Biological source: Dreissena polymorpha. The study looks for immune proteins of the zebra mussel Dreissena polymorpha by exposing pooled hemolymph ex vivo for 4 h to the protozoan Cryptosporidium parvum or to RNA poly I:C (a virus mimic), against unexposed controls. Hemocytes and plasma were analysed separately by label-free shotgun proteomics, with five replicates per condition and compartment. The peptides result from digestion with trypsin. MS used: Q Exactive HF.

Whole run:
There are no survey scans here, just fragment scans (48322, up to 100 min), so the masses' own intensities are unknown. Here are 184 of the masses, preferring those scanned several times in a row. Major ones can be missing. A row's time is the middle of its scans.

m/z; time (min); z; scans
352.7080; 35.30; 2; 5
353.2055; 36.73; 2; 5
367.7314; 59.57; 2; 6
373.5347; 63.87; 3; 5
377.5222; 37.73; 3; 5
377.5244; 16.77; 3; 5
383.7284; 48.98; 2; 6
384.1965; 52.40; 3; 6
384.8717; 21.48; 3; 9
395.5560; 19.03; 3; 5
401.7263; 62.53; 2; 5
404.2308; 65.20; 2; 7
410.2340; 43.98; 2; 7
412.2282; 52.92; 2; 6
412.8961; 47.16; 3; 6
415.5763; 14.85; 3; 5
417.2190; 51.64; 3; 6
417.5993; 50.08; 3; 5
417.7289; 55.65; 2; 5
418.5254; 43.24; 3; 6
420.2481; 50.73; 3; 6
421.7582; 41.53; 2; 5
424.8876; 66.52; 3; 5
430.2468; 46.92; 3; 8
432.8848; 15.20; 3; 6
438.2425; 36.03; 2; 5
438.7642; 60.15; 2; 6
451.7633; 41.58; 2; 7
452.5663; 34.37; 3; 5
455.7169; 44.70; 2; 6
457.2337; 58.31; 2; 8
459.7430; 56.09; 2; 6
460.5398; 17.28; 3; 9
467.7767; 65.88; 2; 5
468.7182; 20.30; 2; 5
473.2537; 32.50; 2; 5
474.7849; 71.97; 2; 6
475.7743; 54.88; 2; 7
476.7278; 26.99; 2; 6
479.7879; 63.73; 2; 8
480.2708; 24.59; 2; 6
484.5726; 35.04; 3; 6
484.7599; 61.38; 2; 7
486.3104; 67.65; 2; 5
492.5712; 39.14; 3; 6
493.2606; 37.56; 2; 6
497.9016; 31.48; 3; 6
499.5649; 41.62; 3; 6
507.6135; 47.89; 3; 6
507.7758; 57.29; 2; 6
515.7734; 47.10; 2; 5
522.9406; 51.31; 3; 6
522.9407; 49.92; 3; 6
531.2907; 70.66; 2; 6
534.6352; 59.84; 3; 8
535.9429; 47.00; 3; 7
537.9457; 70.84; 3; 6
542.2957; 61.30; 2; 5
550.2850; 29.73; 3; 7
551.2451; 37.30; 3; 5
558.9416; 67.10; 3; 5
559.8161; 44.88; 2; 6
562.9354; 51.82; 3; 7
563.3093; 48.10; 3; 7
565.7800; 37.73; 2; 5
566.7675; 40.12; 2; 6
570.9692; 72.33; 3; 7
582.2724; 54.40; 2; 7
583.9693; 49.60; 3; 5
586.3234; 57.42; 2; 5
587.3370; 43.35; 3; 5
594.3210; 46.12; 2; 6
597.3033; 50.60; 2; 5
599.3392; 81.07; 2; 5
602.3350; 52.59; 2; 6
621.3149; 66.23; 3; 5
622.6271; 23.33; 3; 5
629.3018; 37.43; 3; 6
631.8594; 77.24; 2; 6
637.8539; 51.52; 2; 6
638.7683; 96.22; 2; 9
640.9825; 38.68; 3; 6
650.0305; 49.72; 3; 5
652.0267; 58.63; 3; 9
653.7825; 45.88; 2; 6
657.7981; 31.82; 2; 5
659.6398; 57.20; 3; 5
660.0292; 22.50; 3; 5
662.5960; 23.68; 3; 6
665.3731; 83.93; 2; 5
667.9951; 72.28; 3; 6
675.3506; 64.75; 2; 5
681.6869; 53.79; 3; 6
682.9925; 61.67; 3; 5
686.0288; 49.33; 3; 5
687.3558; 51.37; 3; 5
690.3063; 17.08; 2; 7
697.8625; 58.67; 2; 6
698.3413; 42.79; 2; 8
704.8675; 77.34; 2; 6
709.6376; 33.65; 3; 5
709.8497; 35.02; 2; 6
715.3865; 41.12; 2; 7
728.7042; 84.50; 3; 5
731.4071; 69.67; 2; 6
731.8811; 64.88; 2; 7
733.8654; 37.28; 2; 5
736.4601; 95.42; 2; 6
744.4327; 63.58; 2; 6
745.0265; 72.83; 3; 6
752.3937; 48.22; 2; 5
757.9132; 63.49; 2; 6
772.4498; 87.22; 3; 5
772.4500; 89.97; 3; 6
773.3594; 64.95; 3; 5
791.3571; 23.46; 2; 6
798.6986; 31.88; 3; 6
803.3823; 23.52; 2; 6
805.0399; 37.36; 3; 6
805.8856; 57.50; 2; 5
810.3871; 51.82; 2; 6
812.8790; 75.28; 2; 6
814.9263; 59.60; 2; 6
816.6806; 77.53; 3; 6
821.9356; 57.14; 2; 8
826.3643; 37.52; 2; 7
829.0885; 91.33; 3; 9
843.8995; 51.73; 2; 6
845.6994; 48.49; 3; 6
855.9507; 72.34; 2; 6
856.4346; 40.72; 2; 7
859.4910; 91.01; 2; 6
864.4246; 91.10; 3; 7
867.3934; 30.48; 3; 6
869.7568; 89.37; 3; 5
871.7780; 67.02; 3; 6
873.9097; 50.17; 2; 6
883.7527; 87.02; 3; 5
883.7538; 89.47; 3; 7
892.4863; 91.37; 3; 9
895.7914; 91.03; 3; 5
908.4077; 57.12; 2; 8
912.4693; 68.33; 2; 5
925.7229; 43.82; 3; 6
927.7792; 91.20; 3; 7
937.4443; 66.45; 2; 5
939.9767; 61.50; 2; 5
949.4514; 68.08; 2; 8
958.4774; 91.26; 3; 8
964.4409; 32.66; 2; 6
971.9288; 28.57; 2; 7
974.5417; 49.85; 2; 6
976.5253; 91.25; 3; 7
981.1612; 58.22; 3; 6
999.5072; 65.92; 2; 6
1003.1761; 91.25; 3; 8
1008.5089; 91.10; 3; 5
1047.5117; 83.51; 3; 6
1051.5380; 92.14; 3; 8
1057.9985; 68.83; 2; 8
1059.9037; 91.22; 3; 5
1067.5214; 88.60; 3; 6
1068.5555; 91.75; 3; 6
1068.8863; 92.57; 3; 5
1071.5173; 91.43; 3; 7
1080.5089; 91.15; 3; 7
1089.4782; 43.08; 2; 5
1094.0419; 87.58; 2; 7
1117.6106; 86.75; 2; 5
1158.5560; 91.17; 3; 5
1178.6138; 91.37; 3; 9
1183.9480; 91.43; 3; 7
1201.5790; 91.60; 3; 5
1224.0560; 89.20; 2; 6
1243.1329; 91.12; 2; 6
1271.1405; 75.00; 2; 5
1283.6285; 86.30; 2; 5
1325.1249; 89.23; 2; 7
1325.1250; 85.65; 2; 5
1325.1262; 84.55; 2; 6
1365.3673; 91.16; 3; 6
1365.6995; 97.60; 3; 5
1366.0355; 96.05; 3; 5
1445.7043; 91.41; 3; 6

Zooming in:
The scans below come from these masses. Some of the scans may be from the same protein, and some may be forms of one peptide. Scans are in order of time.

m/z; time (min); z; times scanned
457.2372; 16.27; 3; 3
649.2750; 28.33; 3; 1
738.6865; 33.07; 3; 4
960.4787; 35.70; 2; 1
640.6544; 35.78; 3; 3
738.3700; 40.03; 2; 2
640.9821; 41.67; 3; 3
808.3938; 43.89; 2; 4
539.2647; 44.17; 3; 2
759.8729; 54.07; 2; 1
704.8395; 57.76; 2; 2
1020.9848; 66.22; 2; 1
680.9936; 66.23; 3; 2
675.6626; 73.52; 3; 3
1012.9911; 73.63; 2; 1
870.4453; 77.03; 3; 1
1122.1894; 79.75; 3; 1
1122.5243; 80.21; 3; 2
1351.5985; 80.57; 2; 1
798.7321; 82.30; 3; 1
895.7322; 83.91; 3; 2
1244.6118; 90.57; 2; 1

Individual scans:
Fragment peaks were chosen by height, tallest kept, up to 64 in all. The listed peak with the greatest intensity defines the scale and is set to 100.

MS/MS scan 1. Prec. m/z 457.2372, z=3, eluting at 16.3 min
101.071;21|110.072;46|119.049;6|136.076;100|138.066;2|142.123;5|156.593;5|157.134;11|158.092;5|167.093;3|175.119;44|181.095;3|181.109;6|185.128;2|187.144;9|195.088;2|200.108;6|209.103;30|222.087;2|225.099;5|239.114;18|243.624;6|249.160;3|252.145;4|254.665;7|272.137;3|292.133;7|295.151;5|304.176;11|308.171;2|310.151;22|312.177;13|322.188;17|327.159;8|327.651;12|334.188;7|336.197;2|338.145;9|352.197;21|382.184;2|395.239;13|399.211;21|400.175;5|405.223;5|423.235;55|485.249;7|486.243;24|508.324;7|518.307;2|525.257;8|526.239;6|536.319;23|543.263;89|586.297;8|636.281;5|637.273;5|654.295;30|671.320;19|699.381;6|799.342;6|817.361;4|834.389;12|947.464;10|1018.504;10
Candidate: ITHAIYQGSSHR
ID confidence: secure
From: Sushi, von Willebrand factor type A, EGF and pentraxin domain-containing protein 1 (DPMN_082738, A0A9D3Y9T2)
Explained peaks: y1 at 175.119, y2 at 312.177, y2++ at 156.593, y3 at 399.211, y3++ at 200.108, y4 at 486.243, y4++ at 243.624, y5 at 543.263, y5++ at 272.137, y6 at 671.320, y7 at 834.389, y8 at 947.464, y9 at 1018.504, b3 at 352.197, b4 at 423.235, b5 at 536.319, b6 at 699.381, y1-NH3 at 158.092, y2-NH3 at 295.151, y3-NH3 at 382.184, y5-H2O at 525.257, y5-NH3 at 526.239, y6-NH3 at 654.295, y6-H2O++ at 327.159, y6-NH3++ at 327.651, y7-NH3 at 817.361, b3-H2O at 334.188, b4-H2O at 405.223, b5-H2O at 518.307, a2 at 187.144, a4 at 395.239, a5 at 508.324, internal AI-CO at 157.134, internal HA-CO at 181.109, internal AI at 185.128, internal HA at 209.103, internal SH at 225.099, internal TH at 239.114, internal THA at 310.151, internal HAI at 322.188, internal HAIY at 485.249, imm(Q) at 101.071, imm(H) at 110.072, imm(Y) at 136.076

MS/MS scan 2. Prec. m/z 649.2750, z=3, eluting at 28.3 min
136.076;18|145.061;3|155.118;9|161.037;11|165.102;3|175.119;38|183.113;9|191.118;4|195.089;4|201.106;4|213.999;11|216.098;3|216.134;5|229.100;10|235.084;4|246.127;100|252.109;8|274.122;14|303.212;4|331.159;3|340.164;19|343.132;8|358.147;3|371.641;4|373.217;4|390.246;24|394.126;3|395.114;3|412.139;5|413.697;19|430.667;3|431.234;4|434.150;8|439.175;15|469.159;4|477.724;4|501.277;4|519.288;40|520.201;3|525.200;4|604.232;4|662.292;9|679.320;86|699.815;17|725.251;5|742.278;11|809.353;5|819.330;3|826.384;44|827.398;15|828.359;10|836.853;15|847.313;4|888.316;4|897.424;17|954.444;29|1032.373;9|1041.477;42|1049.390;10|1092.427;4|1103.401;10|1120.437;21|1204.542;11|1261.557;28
Candidate: C(cam)LC(cam)NHGYSGAFC(cam)ESKR
ID confidence: secure
From: Sushi, von Willebrand factor type A, EGF and pentraxin domain-containing protein 1 (DPMN_082738, A0A9D3Y9T2)
Explained peaks: y1 at 175.119, y2 at 303.212, y3 at 390.246, y4 at 519.288, y5 at 679.320, y5++ at 340.164, y6 at 826.384, y6++ at 413.697, y7 at 897.424, y8 at 954.444, y8++ at 477.724, y9 at 1041.477, y10 at 1204.542, y11 at 1261.557, y12++ at 699.815, y14++ at 836.853, b2 at 274.122, b3 at 434.150, b5++ at 343.132, b6 at 742.278, b6++ at 371.641, b9 at 1049.390, b9++ at 525.200, b10 at 1120.437, y3-NH3 at 373.217, y4-H2O at 501.277, y5-NH3 at 662.292, y5-H2O++ at 331.159, y6-NH3 at 809.353, b6-NH3 at 725.251, b7-NH3 at 888.316, b9-NH3 at 1032.373, b10-NH3 at 1103.401, a2 at 246.127, a10 at 1092.427, internal SG at 145.061, internal HG at 195.089, internal SGA at 216.098, internal SK at 216.134, internal NH at 252.109, internal C(cam)NH at 412.139, internal C(cam)NHG at 469.159, imm(Y) at 136.076

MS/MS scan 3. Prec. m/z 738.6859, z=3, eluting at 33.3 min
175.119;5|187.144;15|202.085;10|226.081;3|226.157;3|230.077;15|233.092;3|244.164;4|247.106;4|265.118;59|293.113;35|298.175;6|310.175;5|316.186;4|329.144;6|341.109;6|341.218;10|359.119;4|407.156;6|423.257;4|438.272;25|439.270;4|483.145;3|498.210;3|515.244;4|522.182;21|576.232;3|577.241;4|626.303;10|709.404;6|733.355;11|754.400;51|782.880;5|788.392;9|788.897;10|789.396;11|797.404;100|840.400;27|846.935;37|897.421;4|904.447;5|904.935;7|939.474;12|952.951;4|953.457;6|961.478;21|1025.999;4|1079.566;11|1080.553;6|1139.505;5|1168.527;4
Candidate: YENDVPTC(cam)RPIDC(cam)RPPPK
ID confidence: secure
From: Sushi, von Willebrand factor type A, EGF and pentraxin domain-containing protein 1 (DPMN_082738, A0A9D3Y9T2)
Explained peaks: y2 at 244.164, y3 at 341.218, y4 at 438.272, y6 at 754.400, y9 at 1079.566, y13++ at 797.404, y14++ at 846.935, y15++ at 904.447, y16++ at 961.478, y17++ at 1025.999, b2 at 293.113, b3 at 407.156, b4 at 522.182, y2-H2O at 226.157, y13-H2O++ at 788.392, y13-NH3++ at 788.897, y16-NH3++ at 952.951, a2 at 265.118, internal ND at 230.077, internal VPT at 298.175, internal NDV at 329.144, internal END-H2O at 341.109, internal END at 359.119, y13-NH3++ iso1 at 789.396, y16-NH3++ iso1 at 953.457

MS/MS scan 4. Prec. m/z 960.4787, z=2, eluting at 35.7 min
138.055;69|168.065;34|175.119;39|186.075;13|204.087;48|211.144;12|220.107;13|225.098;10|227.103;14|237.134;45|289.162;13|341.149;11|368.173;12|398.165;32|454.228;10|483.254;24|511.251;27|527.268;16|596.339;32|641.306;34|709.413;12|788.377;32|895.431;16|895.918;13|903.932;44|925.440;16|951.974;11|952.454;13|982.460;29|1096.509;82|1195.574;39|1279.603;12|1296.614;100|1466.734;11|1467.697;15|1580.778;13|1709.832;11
Candidate: IPENGITVNGHFNTHNR
ID confidence: secure
From: Sushi, von Willebrand factor type A, EGF and pentraxin domain-containing protein 1 (DPMN_082738, A0A9D3Y9T2)
Explained peaks: y1 at 175.119, y2 at 289.162, y4 at 527.268, y5 at 641.306, y6 at 788.377, y7 at 925.440, y8 at 982.460, y9 at 1096.509, y10 at 1195.574, y11 at 1296.614, y13 at 1466.734, y14 at 1580.778, y15 at 1709.832, y16++ at 903.932, b2 at 211.144, b4 at 454.228, b5 at 511.251, y11-NH3 at 1279.603, y16-NH3++ at 895.431, a5 at 483.254, parent-NH3++ at 951.974, internal PE at 227.103, internal PENG at 398.165

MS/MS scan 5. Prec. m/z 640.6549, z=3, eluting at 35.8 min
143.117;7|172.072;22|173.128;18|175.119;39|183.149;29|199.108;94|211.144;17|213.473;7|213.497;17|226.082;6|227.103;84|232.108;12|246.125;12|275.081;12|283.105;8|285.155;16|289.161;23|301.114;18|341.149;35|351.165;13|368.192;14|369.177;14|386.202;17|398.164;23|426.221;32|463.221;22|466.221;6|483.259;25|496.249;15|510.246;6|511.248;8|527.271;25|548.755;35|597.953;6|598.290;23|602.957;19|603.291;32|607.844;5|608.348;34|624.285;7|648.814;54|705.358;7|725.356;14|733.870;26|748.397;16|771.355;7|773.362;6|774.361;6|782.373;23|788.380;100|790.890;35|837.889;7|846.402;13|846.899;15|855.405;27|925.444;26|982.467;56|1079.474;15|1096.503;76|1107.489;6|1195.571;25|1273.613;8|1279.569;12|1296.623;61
Same neutral mass as scan 4, at another charge and at about the same time. Shared peaks include scan 4's y2, y4, y6, y7, y8, y9, y10 and y11.
Candidate: IPENGITVNGHFNTHNR
ID confidence: secure
From: Sushi, von Willebrand factor type A, EGF and pentraxin domain-containing protein 1 (DPMN_082738, A0A9D3Y9T2)
Explained peaks: y1 at 175.119, y2 at 289.161, y3 at 426.221, y4 at 527.271, y6 at 788.380, y7 at 925.444, y7++ at 463.221, y8 at 982.467, y9 at 1096.503, y9++ at 548.755, y10 at 1195.571, y10++ at 598.290, y11 at 1296.623, y11++ at 648.814, y12++ at 705.358, y13++ at 733.870, y14++ at 790.890, y15++ at 855.405, y16+++ at 602.957, b2 at 211.144, b5 at 511.248, y4-NH3 at 510.246, y5-NH3 at 624.285, y6-NH3 at 771.355, y9-NH3 at 1079.474, y13-NH3++ at 725.356, y14-NH3++ at 782.373, y15-H2O++ at 846.402, y15-NH3++ at 846.899, a2 at 183.149, a5 at 483.259, internal NG at 172.072, internal PE-CO at 199.108, internal PE at 227.103, internal ENG-H2O at 283.105, internal NGI at 285.155, internal ENG at 301.114, internal PEN at 341.149, internal NGIT at 386.202, internal PENG at 398.164, y16+++ iso1 at 603.291

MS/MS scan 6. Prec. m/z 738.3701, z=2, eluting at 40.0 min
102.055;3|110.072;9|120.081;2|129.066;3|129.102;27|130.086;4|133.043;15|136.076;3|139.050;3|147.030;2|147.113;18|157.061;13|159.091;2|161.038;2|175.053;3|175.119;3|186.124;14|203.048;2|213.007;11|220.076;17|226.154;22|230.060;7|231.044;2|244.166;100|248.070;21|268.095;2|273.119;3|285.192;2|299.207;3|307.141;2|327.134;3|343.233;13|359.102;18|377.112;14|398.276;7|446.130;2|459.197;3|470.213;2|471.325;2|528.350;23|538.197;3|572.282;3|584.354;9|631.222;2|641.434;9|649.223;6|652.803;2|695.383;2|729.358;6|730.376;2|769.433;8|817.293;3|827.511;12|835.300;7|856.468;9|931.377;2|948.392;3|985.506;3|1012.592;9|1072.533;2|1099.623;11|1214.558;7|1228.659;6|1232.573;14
Candidate: C(cam)SESGQWIGKVPK
ID confidence: secure
From: Sushi, von Willebrand factor type A, EGF and pentraxin domain-containing protein 1 (DPMN_082738, A0A9D3Y9T2)
Explained peaks: y1 at 147.113, y2 at 244.166, y3 at 343.233, y4 at 471.325, y5 at 528.350, y6 at 641.434, y7 at 827.511, y9 at 1012.592, y10 at 1099.623, y11 at 1228.659, b2 at 248.070, b3 at 377.112, b6 at 649.223, b7 at 835.300, b8 at 948.392, b11 at 1232.573, y1-H2O at 129.102, y1-NH3 at 130.086, y2-H2O at 226.154, b2-H2O at 230.060, b3-H2O at 359.102, b4-H2O at 446.130, b7-H2O at 817.293, b11-H2O at 1214.558, a1 at 133.043, a2 at 220.076, parent-H2O++ at 729.358, internal GK at 186.124, internal SGQ at 273.119, internal GKV at 285.192, internal IGK at 299.207, internal IGKV at 398.276, internal SGQW at 459.197, imm(E) at 102.055, imm(W) at 159.091

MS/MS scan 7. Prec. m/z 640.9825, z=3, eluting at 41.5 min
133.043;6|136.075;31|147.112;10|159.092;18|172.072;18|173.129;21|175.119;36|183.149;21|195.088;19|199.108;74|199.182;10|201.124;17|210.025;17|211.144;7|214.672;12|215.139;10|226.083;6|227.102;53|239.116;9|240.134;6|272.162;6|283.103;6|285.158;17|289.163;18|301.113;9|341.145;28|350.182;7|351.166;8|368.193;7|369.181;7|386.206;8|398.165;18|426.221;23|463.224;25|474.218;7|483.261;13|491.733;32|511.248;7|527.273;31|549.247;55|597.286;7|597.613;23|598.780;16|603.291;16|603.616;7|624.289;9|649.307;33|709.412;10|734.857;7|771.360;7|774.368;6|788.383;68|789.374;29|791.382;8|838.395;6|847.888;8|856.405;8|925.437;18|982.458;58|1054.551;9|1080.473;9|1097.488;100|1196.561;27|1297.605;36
Relative to scan 5, this peptide measures about 0.98 Da heavier. Recurring here: that scan's y1, y2, y3, y4, y6, y7, y7++ and y8. Shifted by that mass, divided by the ion's charge: that scan's y9 to 1097.488, y9++ to 549.247, y10 to 1196.561, y10++ to 598.780, y11 to 1297.605.
Candidate: IPENGITVN(deam)GHFNTHNR
ID confidence: secure
From: Sushi, von Willebrand factor type A, EGF and pentraxin domain-containing protein 1 (DPMN_082738, A0A9D3Y9T2)
Explained peaks: y1 at 175.119, y2 at 289.163, y3 at 426.221, y4 at 527.273, y6 at 788.383, y7 at 925.437, y7++ at 463.224, y8 at 982.458, y8++ at 491.733, y9 at 1097.488, y9++ at 549.247, y10 at 1196.561, y10++ at 598.780, y11 at 1297.605, y11++ at 649.307, y14++ at 791.382, y16+++ at 603.291, b2 at 211.144, b5 at 511.248, y5-NH3 at 624.289, y6-NH3 at 771.360, y9-NH3 at 1080.473, a2 at 183.149, internal NG at 172.072, internal TV-CO at 173.129, internal GH at 195.088, internal PE-CO at 199.108, internal TV at 201.124, internal IT at 215.139, internal PE at 227.102, internal TH at 239.116, internal GIT at 272.162, internal ENG-H2O at 283.103, internal NGI at 285.158, internal ENG at 301.113, internal PEN at 341.145, internal NGIT at 386.206, internal PENG at 398.165

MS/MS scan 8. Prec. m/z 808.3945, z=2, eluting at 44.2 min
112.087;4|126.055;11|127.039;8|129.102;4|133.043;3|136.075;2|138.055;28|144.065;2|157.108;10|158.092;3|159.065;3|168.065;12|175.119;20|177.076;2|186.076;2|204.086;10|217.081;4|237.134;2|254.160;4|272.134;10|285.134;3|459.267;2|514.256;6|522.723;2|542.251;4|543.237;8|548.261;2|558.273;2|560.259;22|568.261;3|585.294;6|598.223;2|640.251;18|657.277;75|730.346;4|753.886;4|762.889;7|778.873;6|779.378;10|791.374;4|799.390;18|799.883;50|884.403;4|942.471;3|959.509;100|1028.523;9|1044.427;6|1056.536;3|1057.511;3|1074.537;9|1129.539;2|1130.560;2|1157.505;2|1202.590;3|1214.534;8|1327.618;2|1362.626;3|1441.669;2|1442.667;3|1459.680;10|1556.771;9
Candidate: RPC(cam)QN(deam)GGIC(cam)LGLNR
ID confidence: secure
From: Sushi, von Willebrand factor type A, EGF and pentraxin domain-containing protein 1 (DPMN_082738, A0A9D3Y9T2)
Explained peaks: y1 at 175.119, y4 at 459.267, y9 at 959.509, y10 at 1074.537, y11 at 1202.590, y12 at 1362.626, y13 at 1459.680, y13++ at 730.346, b2 at 254.160, b4 at 542.251, b5 at 657.277, b8 at 884.403, b9 at 1044.427, b9++ at 522.723, b11 at 1214.534, b12 at 1327.618, b13 at 1441.669, y1-H2O at 157.108, y1-NH3 at 158.092, y2-NH3 at 272.134, y10-NH3 at 1057.511, b2-NH3 at 237.134, b5-NH3 at 640.251, a4 at 514.256, parent-H2O++ at 799.390, parent-NH3++ at 799.883, imm(R-NH3) at 112.087, imm(C(cam)) at 133.043, b13 iso1 at 1442.667

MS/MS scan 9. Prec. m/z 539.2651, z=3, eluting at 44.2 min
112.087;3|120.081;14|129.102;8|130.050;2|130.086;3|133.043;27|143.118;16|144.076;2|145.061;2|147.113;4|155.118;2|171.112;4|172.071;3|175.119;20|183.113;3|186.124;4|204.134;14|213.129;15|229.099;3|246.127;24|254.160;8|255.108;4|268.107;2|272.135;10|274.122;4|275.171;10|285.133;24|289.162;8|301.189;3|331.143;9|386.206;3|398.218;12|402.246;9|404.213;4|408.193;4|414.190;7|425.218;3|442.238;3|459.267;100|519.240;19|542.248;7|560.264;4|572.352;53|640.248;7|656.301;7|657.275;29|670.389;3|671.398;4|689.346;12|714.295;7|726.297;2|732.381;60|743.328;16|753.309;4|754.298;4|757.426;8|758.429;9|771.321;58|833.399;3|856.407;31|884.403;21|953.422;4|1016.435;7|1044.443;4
Same neutral mass as scan 8, at another charge and at about the same time. Recurring here: scan 8's b2, b4, b5, b8, b9, y1 and y4.
Candidate: RPC(cam)QN(deam)GGIC(cam)LGLNR
ID confidence: secure
From: Sushi, von Willebrand factor type A, EGF and pentraxin domain-containing protein 1 (DPMN_082738, A0A9D3Y9T2)
Explained peaks: y1 at 175.119, y2 at 289.162, y3 at 402.246, y4 at 459.267, y5 at 572.352, y6 at 732.381, b2 at 254.160, b3 at 414.190, b4 at 542.248, b5 at 657.275, b6 at 714.295, b7 at 771.321, b8 at 884.403, b9 at 1044.443, y2-NH3 at 272.135, y4-NH3 at 442.238, b5-NH3 at 640.248, b7-H2O at 753.309, b7-NH3 at 754.298, a7 at 743.328, a8 at 856.407, a9 at 1016.435, internal GI-CO at 143.118, internal GI at 171.112, internal IC(cam)-CO at 246.127, internal IC(cam) at 274.122, internal GIC(cam) at 331.143, imm(R-NH3) at 112.087, imm(C(cam)) at 133.043

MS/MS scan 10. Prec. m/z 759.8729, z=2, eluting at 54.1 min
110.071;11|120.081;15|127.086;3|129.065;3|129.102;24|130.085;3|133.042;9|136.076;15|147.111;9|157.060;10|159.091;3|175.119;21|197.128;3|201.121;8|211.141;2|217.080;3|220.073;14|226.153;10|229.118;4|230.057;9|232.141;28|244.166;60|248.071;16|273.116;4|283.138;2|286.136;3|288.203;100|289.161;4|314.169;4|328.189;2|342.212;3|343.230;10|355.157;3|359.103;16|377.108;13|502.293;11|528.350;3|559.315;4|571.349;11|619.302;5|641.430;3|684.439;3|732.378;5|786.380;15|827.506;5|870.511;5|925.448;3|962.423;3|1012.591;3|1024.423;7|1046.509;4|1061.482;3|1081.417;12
Relative to scan 6, this peptide measures about 43.01 Da heavier. Shared peaks include that scan's b2, b3, y1, y2 and y3. Moved by the same mass: scan 6's y5 to 571.349, y6 to 684.439, y7 to 870.511.
Candidate: C(cam)SESGQWIGK(carb)VPK
ID confidence: probable
From: Sushi, von Willebrand factor type A, EGF and pentraxin domain-containing protein 1 (DPMN_082738, A0A9D3Y9T2)
Explained peaks: y1 at 147.111, y2 at 244.166, y3 at 343.230, y5 at 571.349, y6 at 684.439, y7 at 870.511, b2 at 248.071, b3 at 377.108, y1-H2O at 129.102, y1-NH3 at 130.085, y2-H2O at 226.153, b2-H2O at 230.057, b3-H2O at 359.103, a1 at 133.042, a2 at 220.073, internal SGQ at 273.116, internal IGK(carb) at 342.212, imm(W) at 159.091

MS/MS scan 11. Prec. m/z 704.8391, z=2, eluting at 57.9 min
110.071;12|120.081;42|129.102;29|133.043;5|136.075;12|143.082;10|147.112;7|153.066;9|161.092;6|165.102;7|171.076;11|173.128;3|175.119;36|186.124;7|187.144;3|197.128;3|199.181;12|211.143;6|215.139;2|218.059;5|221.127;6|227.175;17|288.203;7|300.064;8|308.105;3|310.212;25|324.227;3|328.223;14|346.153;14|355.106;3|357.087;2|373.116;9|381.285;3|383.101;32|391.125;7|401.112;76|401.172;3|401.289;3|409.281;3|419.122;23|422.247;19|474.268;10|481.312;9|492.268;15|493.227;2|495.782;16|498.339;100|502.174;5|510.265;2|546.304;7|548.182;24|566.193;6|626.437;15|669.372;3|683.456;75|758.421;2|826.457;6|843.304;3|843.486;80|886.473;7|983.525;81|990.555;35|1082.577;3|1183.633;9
Candidate: C(pyrocam)SSTFC(cam)GKPLLR
ID confidence: favoured
From: Sushi, von Willebrand factor type A, EGF and pentraxin domain-containing protein 1 (DPMN_082738, A0A9D3Y9T2), if the peptide is right
Explained peaks: y1 at 175.119, y2 at 288.203, y3 at 401.289, y4 at 498.339, y5 at 626.437, y6 at 683.456, y7 at 843.486, y7++ at 422.247, y8 at 990.555, y8++ at 495.782, y9++ at 546.304, b4 at 419.122, b5 at 566.193, y4-NH3 at 481.312, y7-NH3 at 826.457, b3-H2O at 300.064, b4-H2O at 401.112, b5-H2O at 548.182, a4 at 391.125, internal GK at 186.124, internal LL-CO at 199.181, internal PL at 211.143, internal C(cam)G at 218.059, internal LL at 227.175, internal FC(cam) at 308.105, internal PLL at 324.227, internal C(cam)GK at 346.153, imm(F) at 120.081, imm(C(cam)) at 133.043

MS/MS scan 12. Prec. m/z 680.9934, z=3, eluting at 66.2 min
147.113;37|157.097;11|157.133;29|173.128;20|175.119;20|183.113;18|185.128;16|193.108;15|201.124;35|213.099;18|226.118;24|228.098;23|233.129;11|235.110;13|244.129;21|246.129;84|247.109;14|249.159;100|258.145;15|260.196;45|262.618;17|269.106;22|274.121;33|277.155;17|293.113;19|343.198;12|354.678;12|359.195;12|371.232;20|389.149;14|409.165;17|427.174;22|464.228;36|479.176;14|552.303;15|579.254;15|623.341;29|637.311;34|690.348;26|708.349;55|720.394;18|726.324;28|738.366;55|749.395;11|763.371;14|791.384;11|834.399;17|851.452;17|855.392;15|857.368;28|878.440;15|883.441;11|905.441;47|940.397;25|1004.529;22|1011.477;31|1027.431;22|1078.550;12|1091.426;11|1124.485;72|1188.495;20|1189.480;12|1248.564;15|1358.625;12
Candidate: YLDKVTYM(ox)C(cam)LDAYELK
ID confidence: secure
From: Sushi, von Willebrand factor type A, EGF and pentraxin domain-containing protein 1 (DPMN_082738, A0A9D3Y9T2)
Explained peaks: y1 at 147.113, y2 at 260.196, y4 at 552.303, y5 at 623.341, y6 at 738.366, y7 at 851.452, y8 at 1011.477, b2 at 277.155, b6 at 720.394, y3-H2O at 371.232, y11-CH4SO at 1358.625, a2 at 249.159, internal DKV at 343.198, internal C(cam)LD at 389.149, internal DAYE at 479.176
Further peaks fit a co-eluting peptide: HM(ox)ASPLAM(ox)PSMMFDSMAR (3+), giving y1 at 175.119, y4 at 464.228, y5 at 579.254, y6 at 726.324, y7 at 857.368

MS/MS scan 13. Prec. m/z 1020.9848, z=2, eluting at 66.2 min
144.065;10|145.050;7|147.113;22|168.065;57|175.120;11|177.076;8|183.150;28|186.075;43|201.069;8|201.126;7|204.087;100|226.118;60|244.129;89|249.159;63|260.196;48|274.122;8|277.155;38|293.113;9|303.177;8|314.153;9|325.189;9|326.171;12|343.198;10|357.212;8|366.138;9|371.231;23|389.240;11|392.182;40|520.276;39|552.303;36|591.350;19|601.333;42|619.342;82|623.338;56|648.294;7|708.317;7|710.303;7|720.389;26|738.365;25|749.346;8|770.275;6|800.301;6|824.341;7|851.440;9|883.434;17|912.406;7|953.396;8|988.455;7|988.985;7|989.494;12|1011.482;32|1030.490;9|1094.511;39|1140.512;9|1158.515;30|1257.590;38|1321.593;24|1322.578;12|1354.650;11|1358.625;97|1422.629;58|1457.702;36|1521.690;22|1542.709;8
Same neutral mass as scan 12, in a different charge state and at about the same time. Shared peaks include scan 12's b6, y1, y2, y4, y5, y6, y7 and y8.
Candidate: YLDKVTYM(ox)C(cam)LDAYELK
ID confidence: secure
From: Sushi, von Willebrand factor type A, EGF and pentraxin domain-containing protein 1 (DPMN_082738, A0A9D3Y9T2)
Explained peaks: y1 at 147.113, y2 at 260.196, y3 at 389.240, y4 at 552.303, y5 at 623.338, y6 at 738.365, y7 at 851.440, y8 at 1011.482, y9 at 1158.515, y10 at 1321.593, y11 at 1422.629, y12 at 1521.690, b2 at 277.155, b3 at 392.182, b4 at 520.276, b5 at 619.342, b6 at 720.389, b8 at 1030.490, y3-H2O at 371.231, y9-CH4SO at 1094.511, y9-H2O at 1140.512, y11-CH4SO at 1358.625, y12-CH4SO at 1457.702, b5-H2O at 601.333, a2 at 249.159, a5 at 591.350, parent-CH4SO++ at 988.985, internal DK at 244.129, internal C(cam)L at 274.122, internal YE at 293.113, internal DKV at 343.198, internal LDK at 357.212, parent-CH4SO++ iso1 at 989.494

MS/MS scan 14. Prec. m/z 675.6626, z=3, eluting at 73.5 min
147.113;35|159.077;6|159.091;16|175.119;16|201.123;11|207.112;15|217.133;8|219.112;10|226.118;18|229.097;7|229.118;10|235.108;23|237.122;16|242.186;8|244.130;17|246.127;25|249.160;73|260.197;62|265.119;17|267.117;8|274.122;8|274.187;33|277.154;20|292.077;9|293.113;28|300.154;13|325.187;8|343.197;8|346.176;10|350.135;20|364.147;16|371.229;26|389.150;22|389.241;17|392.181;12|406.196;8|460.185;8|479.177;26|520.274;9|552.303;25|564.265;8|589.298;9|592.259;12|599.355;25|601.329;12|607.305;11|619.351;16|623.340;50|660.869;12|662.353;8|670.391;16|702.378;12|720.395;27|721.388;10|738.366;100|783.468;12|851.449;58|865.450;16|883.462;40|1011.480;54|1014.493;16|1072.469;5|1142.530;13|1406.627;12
Relative to scan 13, this peptide measures about 15.99 Da lighter. Shared peaks include scan 13's y1, y2, y3, y4, y5, y6, y7 and y8. Moved by the same mass: scan 13's b8 to 1014.493, y9 to 1142.530, y11 to 1406.627.
Candidate: YLDKVTYMC(cam)LDAYELK
ID confidence: secure
From: Sushi, von Willebrand factor type A, EGF and pentraxin domain-containing protein 1 (DPMN_082738, A0A9D3Y9T2)
Explained peaks: y1 at 147.113, y2 at 260.197, y3 at 389.241, y4 at 552.303, y5 at 623.340, y6 at 738.366, y7 at 851.449, y8 at 1011.480, y9 at 1142.530, y11 at 1406.627, b2 at 277.154, b3 at 392.181, b4 at 520.274, b5 at 619.351, b6 at 720.395, b7 at 883.462, b8 at 1014.493, y2-H2O at 242.186, y3-H2O at 371.229, b5-H2O at 601.329, b6-H2O at 702.378, b7-H2O at 865.450, a2 at 249.160, internal VT at 201.123, internal AY-CO at 207.112, internal LD at 229.118, internal AY at 235.108, internal TY-CO at 237.122, internal DK at 244.130, internal C(cam)L-CO at 246.127, internal TY at 265.119, internal C(cam)L at 274.122, internal MC(cam) at 292.077, internal YE at 293.113, internal LDA at 300.154, internal DKV at 343.197, internal DAY at 350.135, internal AYE at 364.147, internal C(cam)LD at 389.150, internal YEL at 406.196, internal C(cam)LDA at 460.185, internal DAYE at 479.177

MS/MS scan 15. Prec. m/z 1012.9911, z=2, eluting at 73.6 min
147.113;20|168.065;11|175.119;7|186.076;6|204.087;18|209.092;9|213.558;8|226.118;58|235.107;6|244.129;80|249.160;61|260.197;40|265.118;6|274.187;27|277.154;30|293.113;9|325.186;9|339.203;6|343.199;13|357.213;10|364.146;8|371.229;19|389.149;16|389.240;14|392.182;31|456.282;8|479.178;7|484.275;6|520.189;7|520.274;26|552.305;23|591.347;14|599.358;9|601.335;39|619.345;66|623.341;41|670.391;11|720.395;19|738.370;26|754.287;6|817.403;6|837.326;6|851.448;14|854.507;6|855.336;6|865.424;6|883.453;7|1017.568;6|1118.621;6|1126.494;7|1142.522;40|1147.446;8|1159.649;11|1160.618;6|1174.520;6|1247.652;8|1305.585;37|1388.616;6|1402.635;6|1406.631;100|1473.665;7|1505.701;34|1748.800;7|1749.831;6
The same neutral mass as scan 14, at another charge and at about the same time. The peaks in common include that scan's y2, y3, y4, y5, y6, y7, y9 and y11.
Candidate: YLDKVTYMC(cam)LDAYELK
ID confidence: secure
From: Sushi, von Willebrand factor type A, EGF and pentraxin domain-containing protein 1 (DPMN_082738, A0A9D3Y9T2)
Explained peaks: y1 at 147.113, y2 at 260.197, y3 at 389.240, y4 at 552.305, y5 at 623.341, y6 at 738.370, y7 at 851.448, y9 at 1142.522, y10 at 1305.585, y11 at 1406.631, y12 at 1505.701, y13++ at 817.403, b2 at 277.154, b3 at 392.182, b4 at 520.274, b5 at 619.345, b6 at 720.395, b7 at 883.453, b9 at 1174.520, b11 at 1402.635, b12 at 1473.665, y3-H2O at 371.229, y11-H2O at 1388.616, b5-H2O at 601.335, a2 at 249.160, a5 at 591.347, internal AY at 235.107, internal DK at 244.129, internal TY at 265.118, internal YE at 293.113, internal DKV at 343.199, internal LDK at 357.213, internal C(cam)LD at 389.149, internal LDKV at 456.282, internal DAYE at 479.178, internal MC(cam)LD at 520.189

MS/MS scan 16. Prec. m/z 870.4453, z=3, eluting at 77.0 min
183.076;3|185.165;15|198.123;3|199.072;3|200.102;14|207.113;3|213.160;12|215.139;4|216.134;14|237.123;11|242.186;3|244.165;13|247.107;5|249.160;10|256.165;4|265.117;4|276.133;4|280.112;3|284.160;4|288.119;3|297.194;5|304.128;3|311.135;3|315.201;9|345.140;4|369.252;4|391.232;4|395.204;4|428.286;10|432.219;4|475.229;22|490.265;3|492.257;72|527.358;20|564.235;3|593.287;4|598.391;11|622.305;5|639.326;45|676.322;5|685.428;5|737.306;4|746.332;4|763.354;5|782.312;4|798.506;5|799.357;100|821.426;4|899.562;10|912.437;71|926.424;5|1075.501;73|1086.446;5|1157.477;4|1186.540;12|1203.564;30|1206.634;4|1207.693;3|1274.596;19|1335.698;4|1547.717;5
Candidate: SKVLVASLTYGSEAQYLC(cam)FPGYR
ID confidence: probable
From: Sushi, von Willebrand factor type A, EGF and pentraxin domain-containing protein 1 (DPMN_082738, A0A9D3Y9T2)
Explained peaks: y3 at 395.204, y4 at 492.257, y5 at 639.326, y6 at 799.357, y7 at 912.437, y8 at 1075.501, y9 at 1203.564, y10 at 1274.596, y13 at 1547.717, b2 at 216.134, b3 at 315.201, b4 at 428.286, b5 at 527.358, b6 at 598.391, b7 at 685.428, b8 at 798.506, b9 at 899.562, b13 at 1335.698, y4-NH3 at 475.229, y5-NH3 at 622.305, y9-NH3 at 1186.540, b2-H2O at 198.123, b3-H2O at 297.194, internal AQ at 200.102, internal LT at 215.139, internal TY-CO at 237.123, internal TY-H2O at 247.107, internal TY at 265.117, internal SEA at 288.119, internal GSEA at 345.140
Further peaks fit a co-eluting peptide: VIYADGEYTMFYAC(cam)YSGETNQK (3+), giving b2 at 213.160, y4 at 490.265, y6 at 676.322, y7 at 763.354, y8 at 926.424, y9 at 1086.446

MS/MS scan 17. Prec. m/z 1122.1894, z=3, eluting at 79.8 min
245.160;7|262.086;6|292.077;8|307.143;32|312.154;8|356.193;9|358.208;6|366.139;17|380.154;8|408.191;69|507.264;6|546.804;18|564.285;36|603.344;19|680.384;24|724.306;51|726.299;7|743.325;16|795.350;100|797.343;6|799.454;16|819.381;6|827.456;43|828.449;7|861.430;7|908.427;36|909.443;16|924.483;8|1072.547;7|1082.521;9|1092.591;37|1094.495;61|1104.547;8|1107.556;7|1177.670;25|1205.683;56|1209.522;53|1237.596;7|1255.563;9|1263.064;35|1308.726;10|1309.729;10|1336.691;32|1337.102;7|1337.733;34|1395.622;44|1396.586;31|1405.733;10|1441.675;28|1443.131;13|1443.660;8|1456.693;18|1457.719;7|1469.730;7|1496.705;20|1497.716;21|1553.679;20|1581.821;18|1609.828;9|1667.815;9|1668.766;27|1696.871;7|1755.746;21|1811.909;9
Candidate: AGVQPARFPPAIMC(cam)LSDGTWDGEIAC(cam)GVTC(cam)K
ID confidence: secure
From: Sushi, von Willebrand factor type A, EGF and pentraxin domain-containing protein 1 (DPMN_082738, A0A9D3Y9T2)
Explained peaks: y2 at 307.143, y3 at 408.191, y4 at 507.264, y5 at 564.285, y6 at 724.306, y7 at 795.350, y8 at 908.427, y10 at 1094.495, y11 at 1209.522, y12 at 1395.622, y14 at 1553.679, y16 at 1755.746, y26++ at 1456.693, b4 at 356.193, b7 at 680.384, b8 at 827.456, b11 at 1092.591, b11++ at 546.804, b12 at 1205.683, b12++ at 603.344, b15 at 1609.828, b16 at 1696.871, b17 at 1811.909, y27-NH3++ at 1496.705, a8 at 799.454, internal TC(cam) at 262.086, internal MC(cam) at 292.077

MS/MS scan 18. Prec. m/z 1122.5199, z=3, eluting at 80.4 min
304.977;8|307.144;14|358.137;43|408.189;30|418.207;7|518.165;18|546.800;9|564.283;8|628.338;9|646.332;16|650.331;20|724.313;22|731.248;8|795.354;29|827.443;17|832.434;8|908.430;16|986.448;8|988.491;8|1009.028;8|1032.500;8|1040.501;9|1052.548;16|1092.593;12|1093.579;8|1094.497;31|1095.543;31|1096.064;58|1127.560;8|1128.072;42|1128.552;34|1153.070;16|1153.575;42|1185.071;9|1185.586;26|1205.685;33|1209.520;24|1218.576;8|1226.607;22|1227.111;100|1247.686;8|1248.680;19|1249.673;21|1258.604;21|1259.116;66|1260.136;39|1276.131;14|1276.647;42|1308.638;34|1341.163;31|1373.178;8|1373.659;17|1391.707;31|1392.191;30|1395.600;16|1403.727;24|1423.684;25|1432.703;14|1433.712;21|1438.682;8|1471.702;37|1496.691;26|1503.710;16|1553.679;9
Candidate: AGVQPARFPPAIMC(cam)LSDGTWDGEIAC(cam)GVTC(cam)K via the M+1 peak
ID confidence: favoured
From: Sushi, von Willebrand factor type A, EGF and pentraxin domain-containing protein 1 (DPMN_082738, A0A9D3Y9T2), if the peptide is right
Explained peaks: y2 at 307.144, y3 at 408.189, y5 at 564.283, y6 at 724.313, y7 at 795.354, y8 at 908.430, y10 at 1094.497, y11 at 1209.520, y12 at 1395.600, y14 at 1553.679, b8 at 827.443, b11 at 1092.593, b11++ at 546.800, b12 at 1205.685, y27-NH3++ at 1496.691

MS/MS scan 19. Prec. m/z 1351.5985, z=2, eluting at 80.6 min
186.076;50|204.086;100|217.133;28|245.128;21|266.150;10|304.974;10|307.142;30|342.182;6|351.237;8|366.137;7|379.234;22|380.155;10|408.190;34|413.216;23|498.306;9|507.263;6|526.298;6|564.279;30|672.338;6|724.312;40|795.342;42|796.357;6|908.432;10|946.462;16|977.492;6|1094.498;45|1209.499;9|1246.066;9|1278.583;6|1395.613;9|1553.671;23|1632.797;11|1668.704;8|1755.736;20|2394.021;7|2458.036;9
Candidate: FPPAIM(ox)C(cam)LSDGTWDGEIAC(cam)GVTC(cam)K via the M+1 peak
ID confidence: secure
From: Sushi, von Willebrand factor type A, EGF and pentraxin domain-containing protein 1 (DPMN_082738, A0A9D3Y9T2)
Explained peaks: y2 at 307.142, y3 at 408.190, y4 at 507.263, y5 at 564.279, y6 at 724.312, y7 at 795.342, y8 at 908.432, y10 at 1094.498, y12 at 1395.613, y14 at 1553.671, y15 at 1668.704, y16 at 1755.736, b2 at 245.128, b3 at 342.182, b4 at 413.216, b5 at 526.298, b8 at 946.462, a2 at 217.133, a5 at 498.306, internal PPA at 266.150, internal PPAI at 379.234

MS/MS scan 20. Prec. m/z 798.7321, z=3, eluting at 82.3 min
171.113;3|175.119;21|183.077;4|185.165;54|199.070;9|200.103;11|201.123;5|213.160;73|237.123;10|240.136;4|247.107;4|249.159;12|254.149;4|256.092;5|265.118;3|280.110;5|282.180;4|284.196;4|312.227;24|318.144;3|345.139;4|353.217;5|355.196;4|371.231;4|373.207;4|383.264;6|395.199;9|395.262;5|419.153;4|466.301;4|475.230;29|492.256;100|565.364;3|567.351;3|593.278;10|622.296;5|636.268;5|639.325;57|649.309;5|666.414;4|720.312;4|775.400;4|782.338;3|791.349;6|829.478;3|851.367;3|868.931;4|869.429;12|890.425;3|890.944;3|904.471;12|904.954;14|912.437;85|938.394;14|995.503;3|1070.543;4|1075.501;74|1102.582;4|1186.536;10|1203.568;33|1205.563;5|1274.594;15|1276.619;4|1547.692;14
Against scan 16, the neutral mass is about 215.14 Da lighter. Recurring here: scan 16's y3, y4, y5, y7, y8, y9, y10 and y13.
Candidate: VLVASLTYGSEAQYLC(cam)FPGYR
ID confidence: secure
From: Sushi, von Willebrand factor type A, EGF and pentraxin domain-containing protein 1 (DPMN_082738, A0A9D3Y9T2)
Explained peaks: y1 at 175.119, y3 at 395.199, y4 at 492.256, y5 at 639.325, y7 at 912.437, y8 at 1075.501, y9 at 1203.568, y10 at 1274.594, y13 at 1547.692, b2 at 213.160, b3 at 312.227, b4 at 383.264, y4-NH3 at 475.230, y5-NH3 at 622.296, y9-NH3 at 1186.536, b7-H2O at 666.414, b8-H2O at 829.478, b11-H2O at 1102.582, a2 at 185.165, internal VA at 171.113, internal AQ at 200.103, internal SL at 201.123, internal TY-CO at 237.123, internal TY-H2O at 247.107, internal TY at 265.118, internal LVA at 284.196, internal PGY at 318.144, internal GSEA at 345.139, internal ASLT at 373.207

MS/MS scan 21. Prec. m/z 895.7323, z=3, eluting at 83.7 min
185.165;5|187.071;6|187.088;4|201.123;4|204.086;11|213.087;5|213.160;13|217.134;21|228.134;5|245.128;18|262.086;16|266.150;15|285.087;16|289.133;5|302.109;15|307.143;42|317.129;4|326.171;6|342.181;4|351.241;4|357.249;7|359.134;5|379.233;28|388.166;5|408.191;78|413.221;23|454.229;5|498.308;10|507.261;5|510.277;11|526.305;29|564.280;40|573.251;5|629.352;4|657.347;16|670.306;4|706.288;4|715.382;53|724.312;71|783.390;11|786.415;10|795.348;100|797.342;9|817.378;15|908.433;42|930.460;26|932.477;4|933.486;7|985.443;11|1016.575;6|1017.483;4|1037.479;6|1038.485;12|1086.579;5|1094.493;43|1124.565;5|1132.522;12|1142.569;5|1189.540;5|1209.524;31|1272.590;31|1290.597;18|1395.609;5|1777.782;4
Relative to scan 17, this peptide measures about 679.37 Da lighter. The peaks in common include that scan's y4, y5, y6, y7, y8, y10, y11 and y12. Shifted by that mass: that scan's b11 to 413.221 (b4 here), b12 to 526.305 (b5 here), b15 to 930.460 (b8 here), b16 to 1017.483 (b9 here), b17 to 1132.522 (b10 here).
Candidate: FPPAIMC(cam)LSDGTWDGEIAC(cam)GVTC(cam)K
ID confidence: secure
From: Sushi, von Willebrand factor type A, EGF and pentraxin domain-containing protein 1 (DPMN_082738, A0A9D3Y9T2)
Explained peaks: y2 at 307.143, y3 at 408.191, y4 at 507.261, y5 at 564.280, y6 at 724.312, y7 at 795.348, y8 at 908.433, y9 at 1037.479, y10 at 1094.493, y11 at 1209.524, y12 at 1395.609, b2 at 245.128, b3 at 342.181, b4 at 413.221, b5 at 526.305, b6 at 657.347, b7 at 817.378, b8 at 930.460, b9 at 1017.483, b10 at 1132.522, b11 at 1189.540, b12 at 1290.597, b16 at 1777.782, y2-H2O at 289.133, b12-H2O at 1272.590, a2 at 217.134, a5 at 498.308, a6 at 629.352, internal GE at 187.071, internal LS at 201.123, internal TC(cam) at 262.086, internal PPA at 266.150, internal C(cam)GV at 317.129, internal WDG at 359.134, internal PPAI at 379.233, internal AC(cam)GV at 388.166, internal PPAIM at 510.277, internal PAIMC(cam) at 573.251, internal PPAIMC(cam) at 670.306

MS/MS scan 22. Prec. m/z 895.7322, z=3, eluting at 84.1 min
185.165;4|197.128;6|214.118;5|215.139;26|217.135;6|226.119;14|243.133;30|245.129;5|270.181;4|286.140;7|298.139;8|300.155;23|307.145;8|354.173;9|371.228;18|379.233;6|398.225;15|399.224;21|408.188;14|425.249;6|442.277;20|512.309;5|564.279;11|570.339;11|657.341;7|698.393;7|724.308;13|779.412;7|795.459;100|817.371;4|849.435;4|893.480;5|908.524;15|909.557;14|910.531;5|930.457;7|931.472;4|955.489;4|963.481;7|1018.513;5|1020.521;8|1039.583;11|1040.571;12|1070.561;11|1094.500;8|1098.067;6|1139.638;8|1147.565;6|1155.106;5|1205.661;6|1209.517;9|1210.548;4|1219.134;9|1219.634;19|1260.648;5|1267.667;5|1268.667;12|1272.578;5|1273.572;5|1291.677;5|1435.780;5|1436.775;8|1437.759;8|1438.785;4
Same precursor as scan 21 and at about the same time. Shared peaks include that scan's b7, b8, y2, y3, y5, y6, y10 and y11.
Candidate: FPPAIMC(cam)LSDGTWDGEIAC(cam)GVTC(cam)K
ID confidence: probable
From: Sushi, von Willebrand factor type A, EGF and pentraxin domain-containing protein 1 (DPMN_082738, A0A9D3Y9T2)
Explained peaks: y2 at 307.145, y3 at 408.188, y5 at 564.279, y6 at 724.308, y10 at 1094.500, y11 at 1209.517, b2 at 245.129, b6 at 657.341, b7 at 817.371, b8 at 930.457, b12-H2O at 1272.578, a2 at 217.135, b12-H2O iso1 at 1273.572

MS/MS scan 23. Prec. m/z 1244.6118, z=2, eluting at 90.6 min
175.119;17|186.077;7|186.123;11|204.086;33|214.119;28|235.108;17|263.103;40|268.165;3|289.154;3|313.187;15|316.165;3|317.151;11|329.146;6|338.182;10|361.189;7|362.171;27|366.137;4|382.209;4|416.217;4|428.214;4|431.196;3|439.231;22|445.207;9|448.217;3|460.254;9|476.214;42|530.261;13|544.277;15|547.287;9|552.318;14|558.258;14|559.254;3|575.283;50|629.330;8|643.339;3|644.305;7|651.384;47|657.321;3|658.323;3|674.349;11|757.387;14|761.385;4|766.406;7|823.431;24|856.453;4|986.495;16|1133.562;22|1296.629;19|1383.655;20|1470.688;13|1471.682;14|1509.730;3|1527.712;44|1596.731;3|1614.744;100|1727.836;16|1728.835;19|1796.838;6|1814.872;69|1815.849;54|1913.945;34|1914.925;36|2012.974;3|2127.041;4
Candidate: DFVNVVSISGSSYFYGDVITYR
ID confidence: secure
From: Sushi, von Willebrand factor type A, EGF and pentraxin domain-containing protein 1 (DPMN_082738, A0A9D3Y9T2)
Explained peaks: y1 at 175.119, y2 at 338.182, y3 at 439.231, y4 at 552.318, y5 at 651.384, y6 at 766.406, y7 at 823.431, y8 at 986.495, y9 at 1133.562, y10 at 1296.629, y11 at 1383.655, y12 at 1470.688, y13 at 1527.712, y14 at 1614.744, y15 at 1727.836, y16 at 1814.872, y17 at 1913.945, y19 at 2127.041, b2 at 263.103, b3 at 362.171, b4 at 476.214, b5 at 575.283, b6 at 674.349, b7 at 761.385, y14-H2O at 1596.731, y16-H2O at 1796.838, b5-NH3 at 558.258, b6-NH3 at 657.321, b8-H2O at 856.453, a2 at 235.108, a4 at 448.217, a5 at 547.287, internal VN-CO at 186.123, internal VN at 214.119, internal VNV at 313.187, internal FVN at 361.189, internal FVNV at 460.254, y12 iso1 at 1471.682, y15 iso1 at 1728.835

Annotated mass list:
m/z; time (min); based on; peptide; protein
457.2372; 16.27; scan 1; ITHAIYQGSSHR; Sushi, von Willebrand factor type A, EGF and pentraxin domain-containing protein 1 (A0A9D3Y9T2)
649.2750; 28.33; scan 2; C(cam)LC(cam)NHGYSGAFC(cam)ESKR; Sushi, von Willebrand factor type A, EGF and pentraxin domain-containing protein 1 (A0A9D3Y9T2)
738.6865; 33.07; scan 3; YENDVPTC(cam)RPIDC(cam)RPPPK; Sushi, von Willebrand factor type A, EGF and pentraxin domain-containing protein 1 (A0A9D3Y9T2)
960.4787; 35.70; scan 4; IPENGITVNGHFNTHNR; Sushi, von Willebrand factor type A, EGF and pentraxin domain-containing protein 1 (A0A9D3Y9T2)
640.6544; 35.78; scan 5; IPENGITVNGHFNTHNR; Sushi, von Willebrand factor type A, EGF and pentraxin domain-containing protein 1 (A0A9D3Y9T2)
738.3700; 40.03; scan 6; C(cam)SESGQWIGKVPK; Sushi, von Willebrand factor type A, EGF and pentraxin domain-containing protein 1 (A0A9D3Y9T2)
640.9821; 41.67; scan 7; IPENGITVN(deam)GHFNTHNR; Sushi, von Willebrand factor type A, EGF and pentraxin domain-containing protein 1 (A0A9D3Y9T2)
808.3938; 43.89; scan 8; RPC(cam)QN(deam)GGIC(cam)LGLNR; Sushi, von Willebrand factor type A, EGF and pentraxin domain-containing protein 1 (A0A9D3Y9T2)
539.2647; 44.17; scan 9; RPC(cam)QN(deam)GGIC(cam)LGLNR; Sushi, von Willebrand factor type A, EGF and pentraxin domain-containing protein 1 (A0A9D3Y9T2)
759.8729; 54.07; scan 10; C(cam)SESGQWIGK(carb)VPK; Sushi, von Willebrand factor type A, EGF and pentraxin domain-containing protein 1 (A0A9D3Y9T2)
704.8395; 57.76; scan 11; C(pyrocam)SSTFC(cam)GKPLLR (uncertain); Sushi, von Willebrand factor type A, EGF and pentraxin domain-containing protein 1 (A0A9D3Y9T2), if the peptide is right
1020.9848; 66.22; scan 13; YLDKVTYM(ox)C(cam)LDAYELK; Sushi, von Willebrand factor type A, EGF and pentraxin domain-containing protein 1 (A0A9D3Y9T2)
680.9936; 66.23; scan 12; YLDKVTYM(ox)C(cam)LDAYELK; Sushi, von Willebrand factor type A, EGF and pentraxin domain-containing protein 1 (A0A9D3Y9T2)
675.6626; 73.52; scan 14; YLDKVTYMC(cam)LDAYELK; Sushi, von Willebrand factor type A, EGF and pentraxin domain-containing protein 1 (A0A9D3Y9T2)
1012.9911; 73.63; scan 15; YLDKVTYMC(cam)LDAYELK; Sushi, von Willebrand factor type A, EGF and pentraxin domain-containing protein 1 (A0A9D3Y9T2)
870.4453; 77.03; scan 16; SKVLVASLTYGSEAQYLC(cam)FPGYR; Sushi, von Willebrand factor type A, EGF and pentraxin domain-containing protein 1 (A0A9D3Y9T2)
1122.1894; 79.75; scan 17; AGVQPARFPPAIMC(cam)LSDGTWDGEIAC(cam)GVTC(cam)K; Sushi, von Willebrand factor type A, EGF and pentraxin domain-containing protein 1 (A0A9D3Y9T2)
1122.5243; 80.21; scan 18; AGVQPARFPPAIMC(cam)LSDGTWDGEIAC(cam)GVTC(cam)K via the M+1 peak (uncertain); Sushi, von Willebrand factor type A, EGF and pentraxin domain-containing protein 1 (A0A9D3Y9T2), if the peptide is right
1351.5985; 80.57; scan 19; FPPAIM(ox)C(cam)LSDGTWDGEIAC(cam)GVTC(cam)K via the M+1 peak; Sushi, von Willebrand factor type A, EGF and pentraxin domain-containing protein 1 (A0A9D3Y9T2)
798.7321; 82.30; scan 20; VLVASLTYGSEAQYLC(cam)FPGYR; Sushi, von Willebrand factor type A, EGF and pentraxin domain-containing protein 1 (A0A9D3Y9T2)
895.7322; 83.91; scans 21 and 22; FPPAIMC(cam)LSDGTWDGEIAC(cam)GVTC(cam)K; Sushi, von Willebrand factor type A, EGF and pentraxin domain-containing protein 1 (A0A9D3Y9T2)
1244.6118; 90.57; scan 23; DFVNVVSISGSSYFYGDVITYR; Sushi, von Willebrand factor type A, EGF and pentraxin domain-containing protein 1 (A0A9D3Y9T2)

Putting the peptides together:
- Scans 1, 2, 3, 4, 5, 6, 7, 8, 9, 10, 12, 13, 14, 15, 16, 17, 19, 20, 21, 22 and 23: 12 peptides of Sushi, von Willebrand factor type A, EGF and pentraxin domain-containing protein 1 (DPMN_082738, A0A9D3Y9T2). These scans cover residues 3008-3020, 3035-3057, 3149-3176, 3250-3267, 3383-3399, 3511-3532, 3535-3579 and 3644-3659 of its 3661 residues. Scans 11 and 18 may belong here too.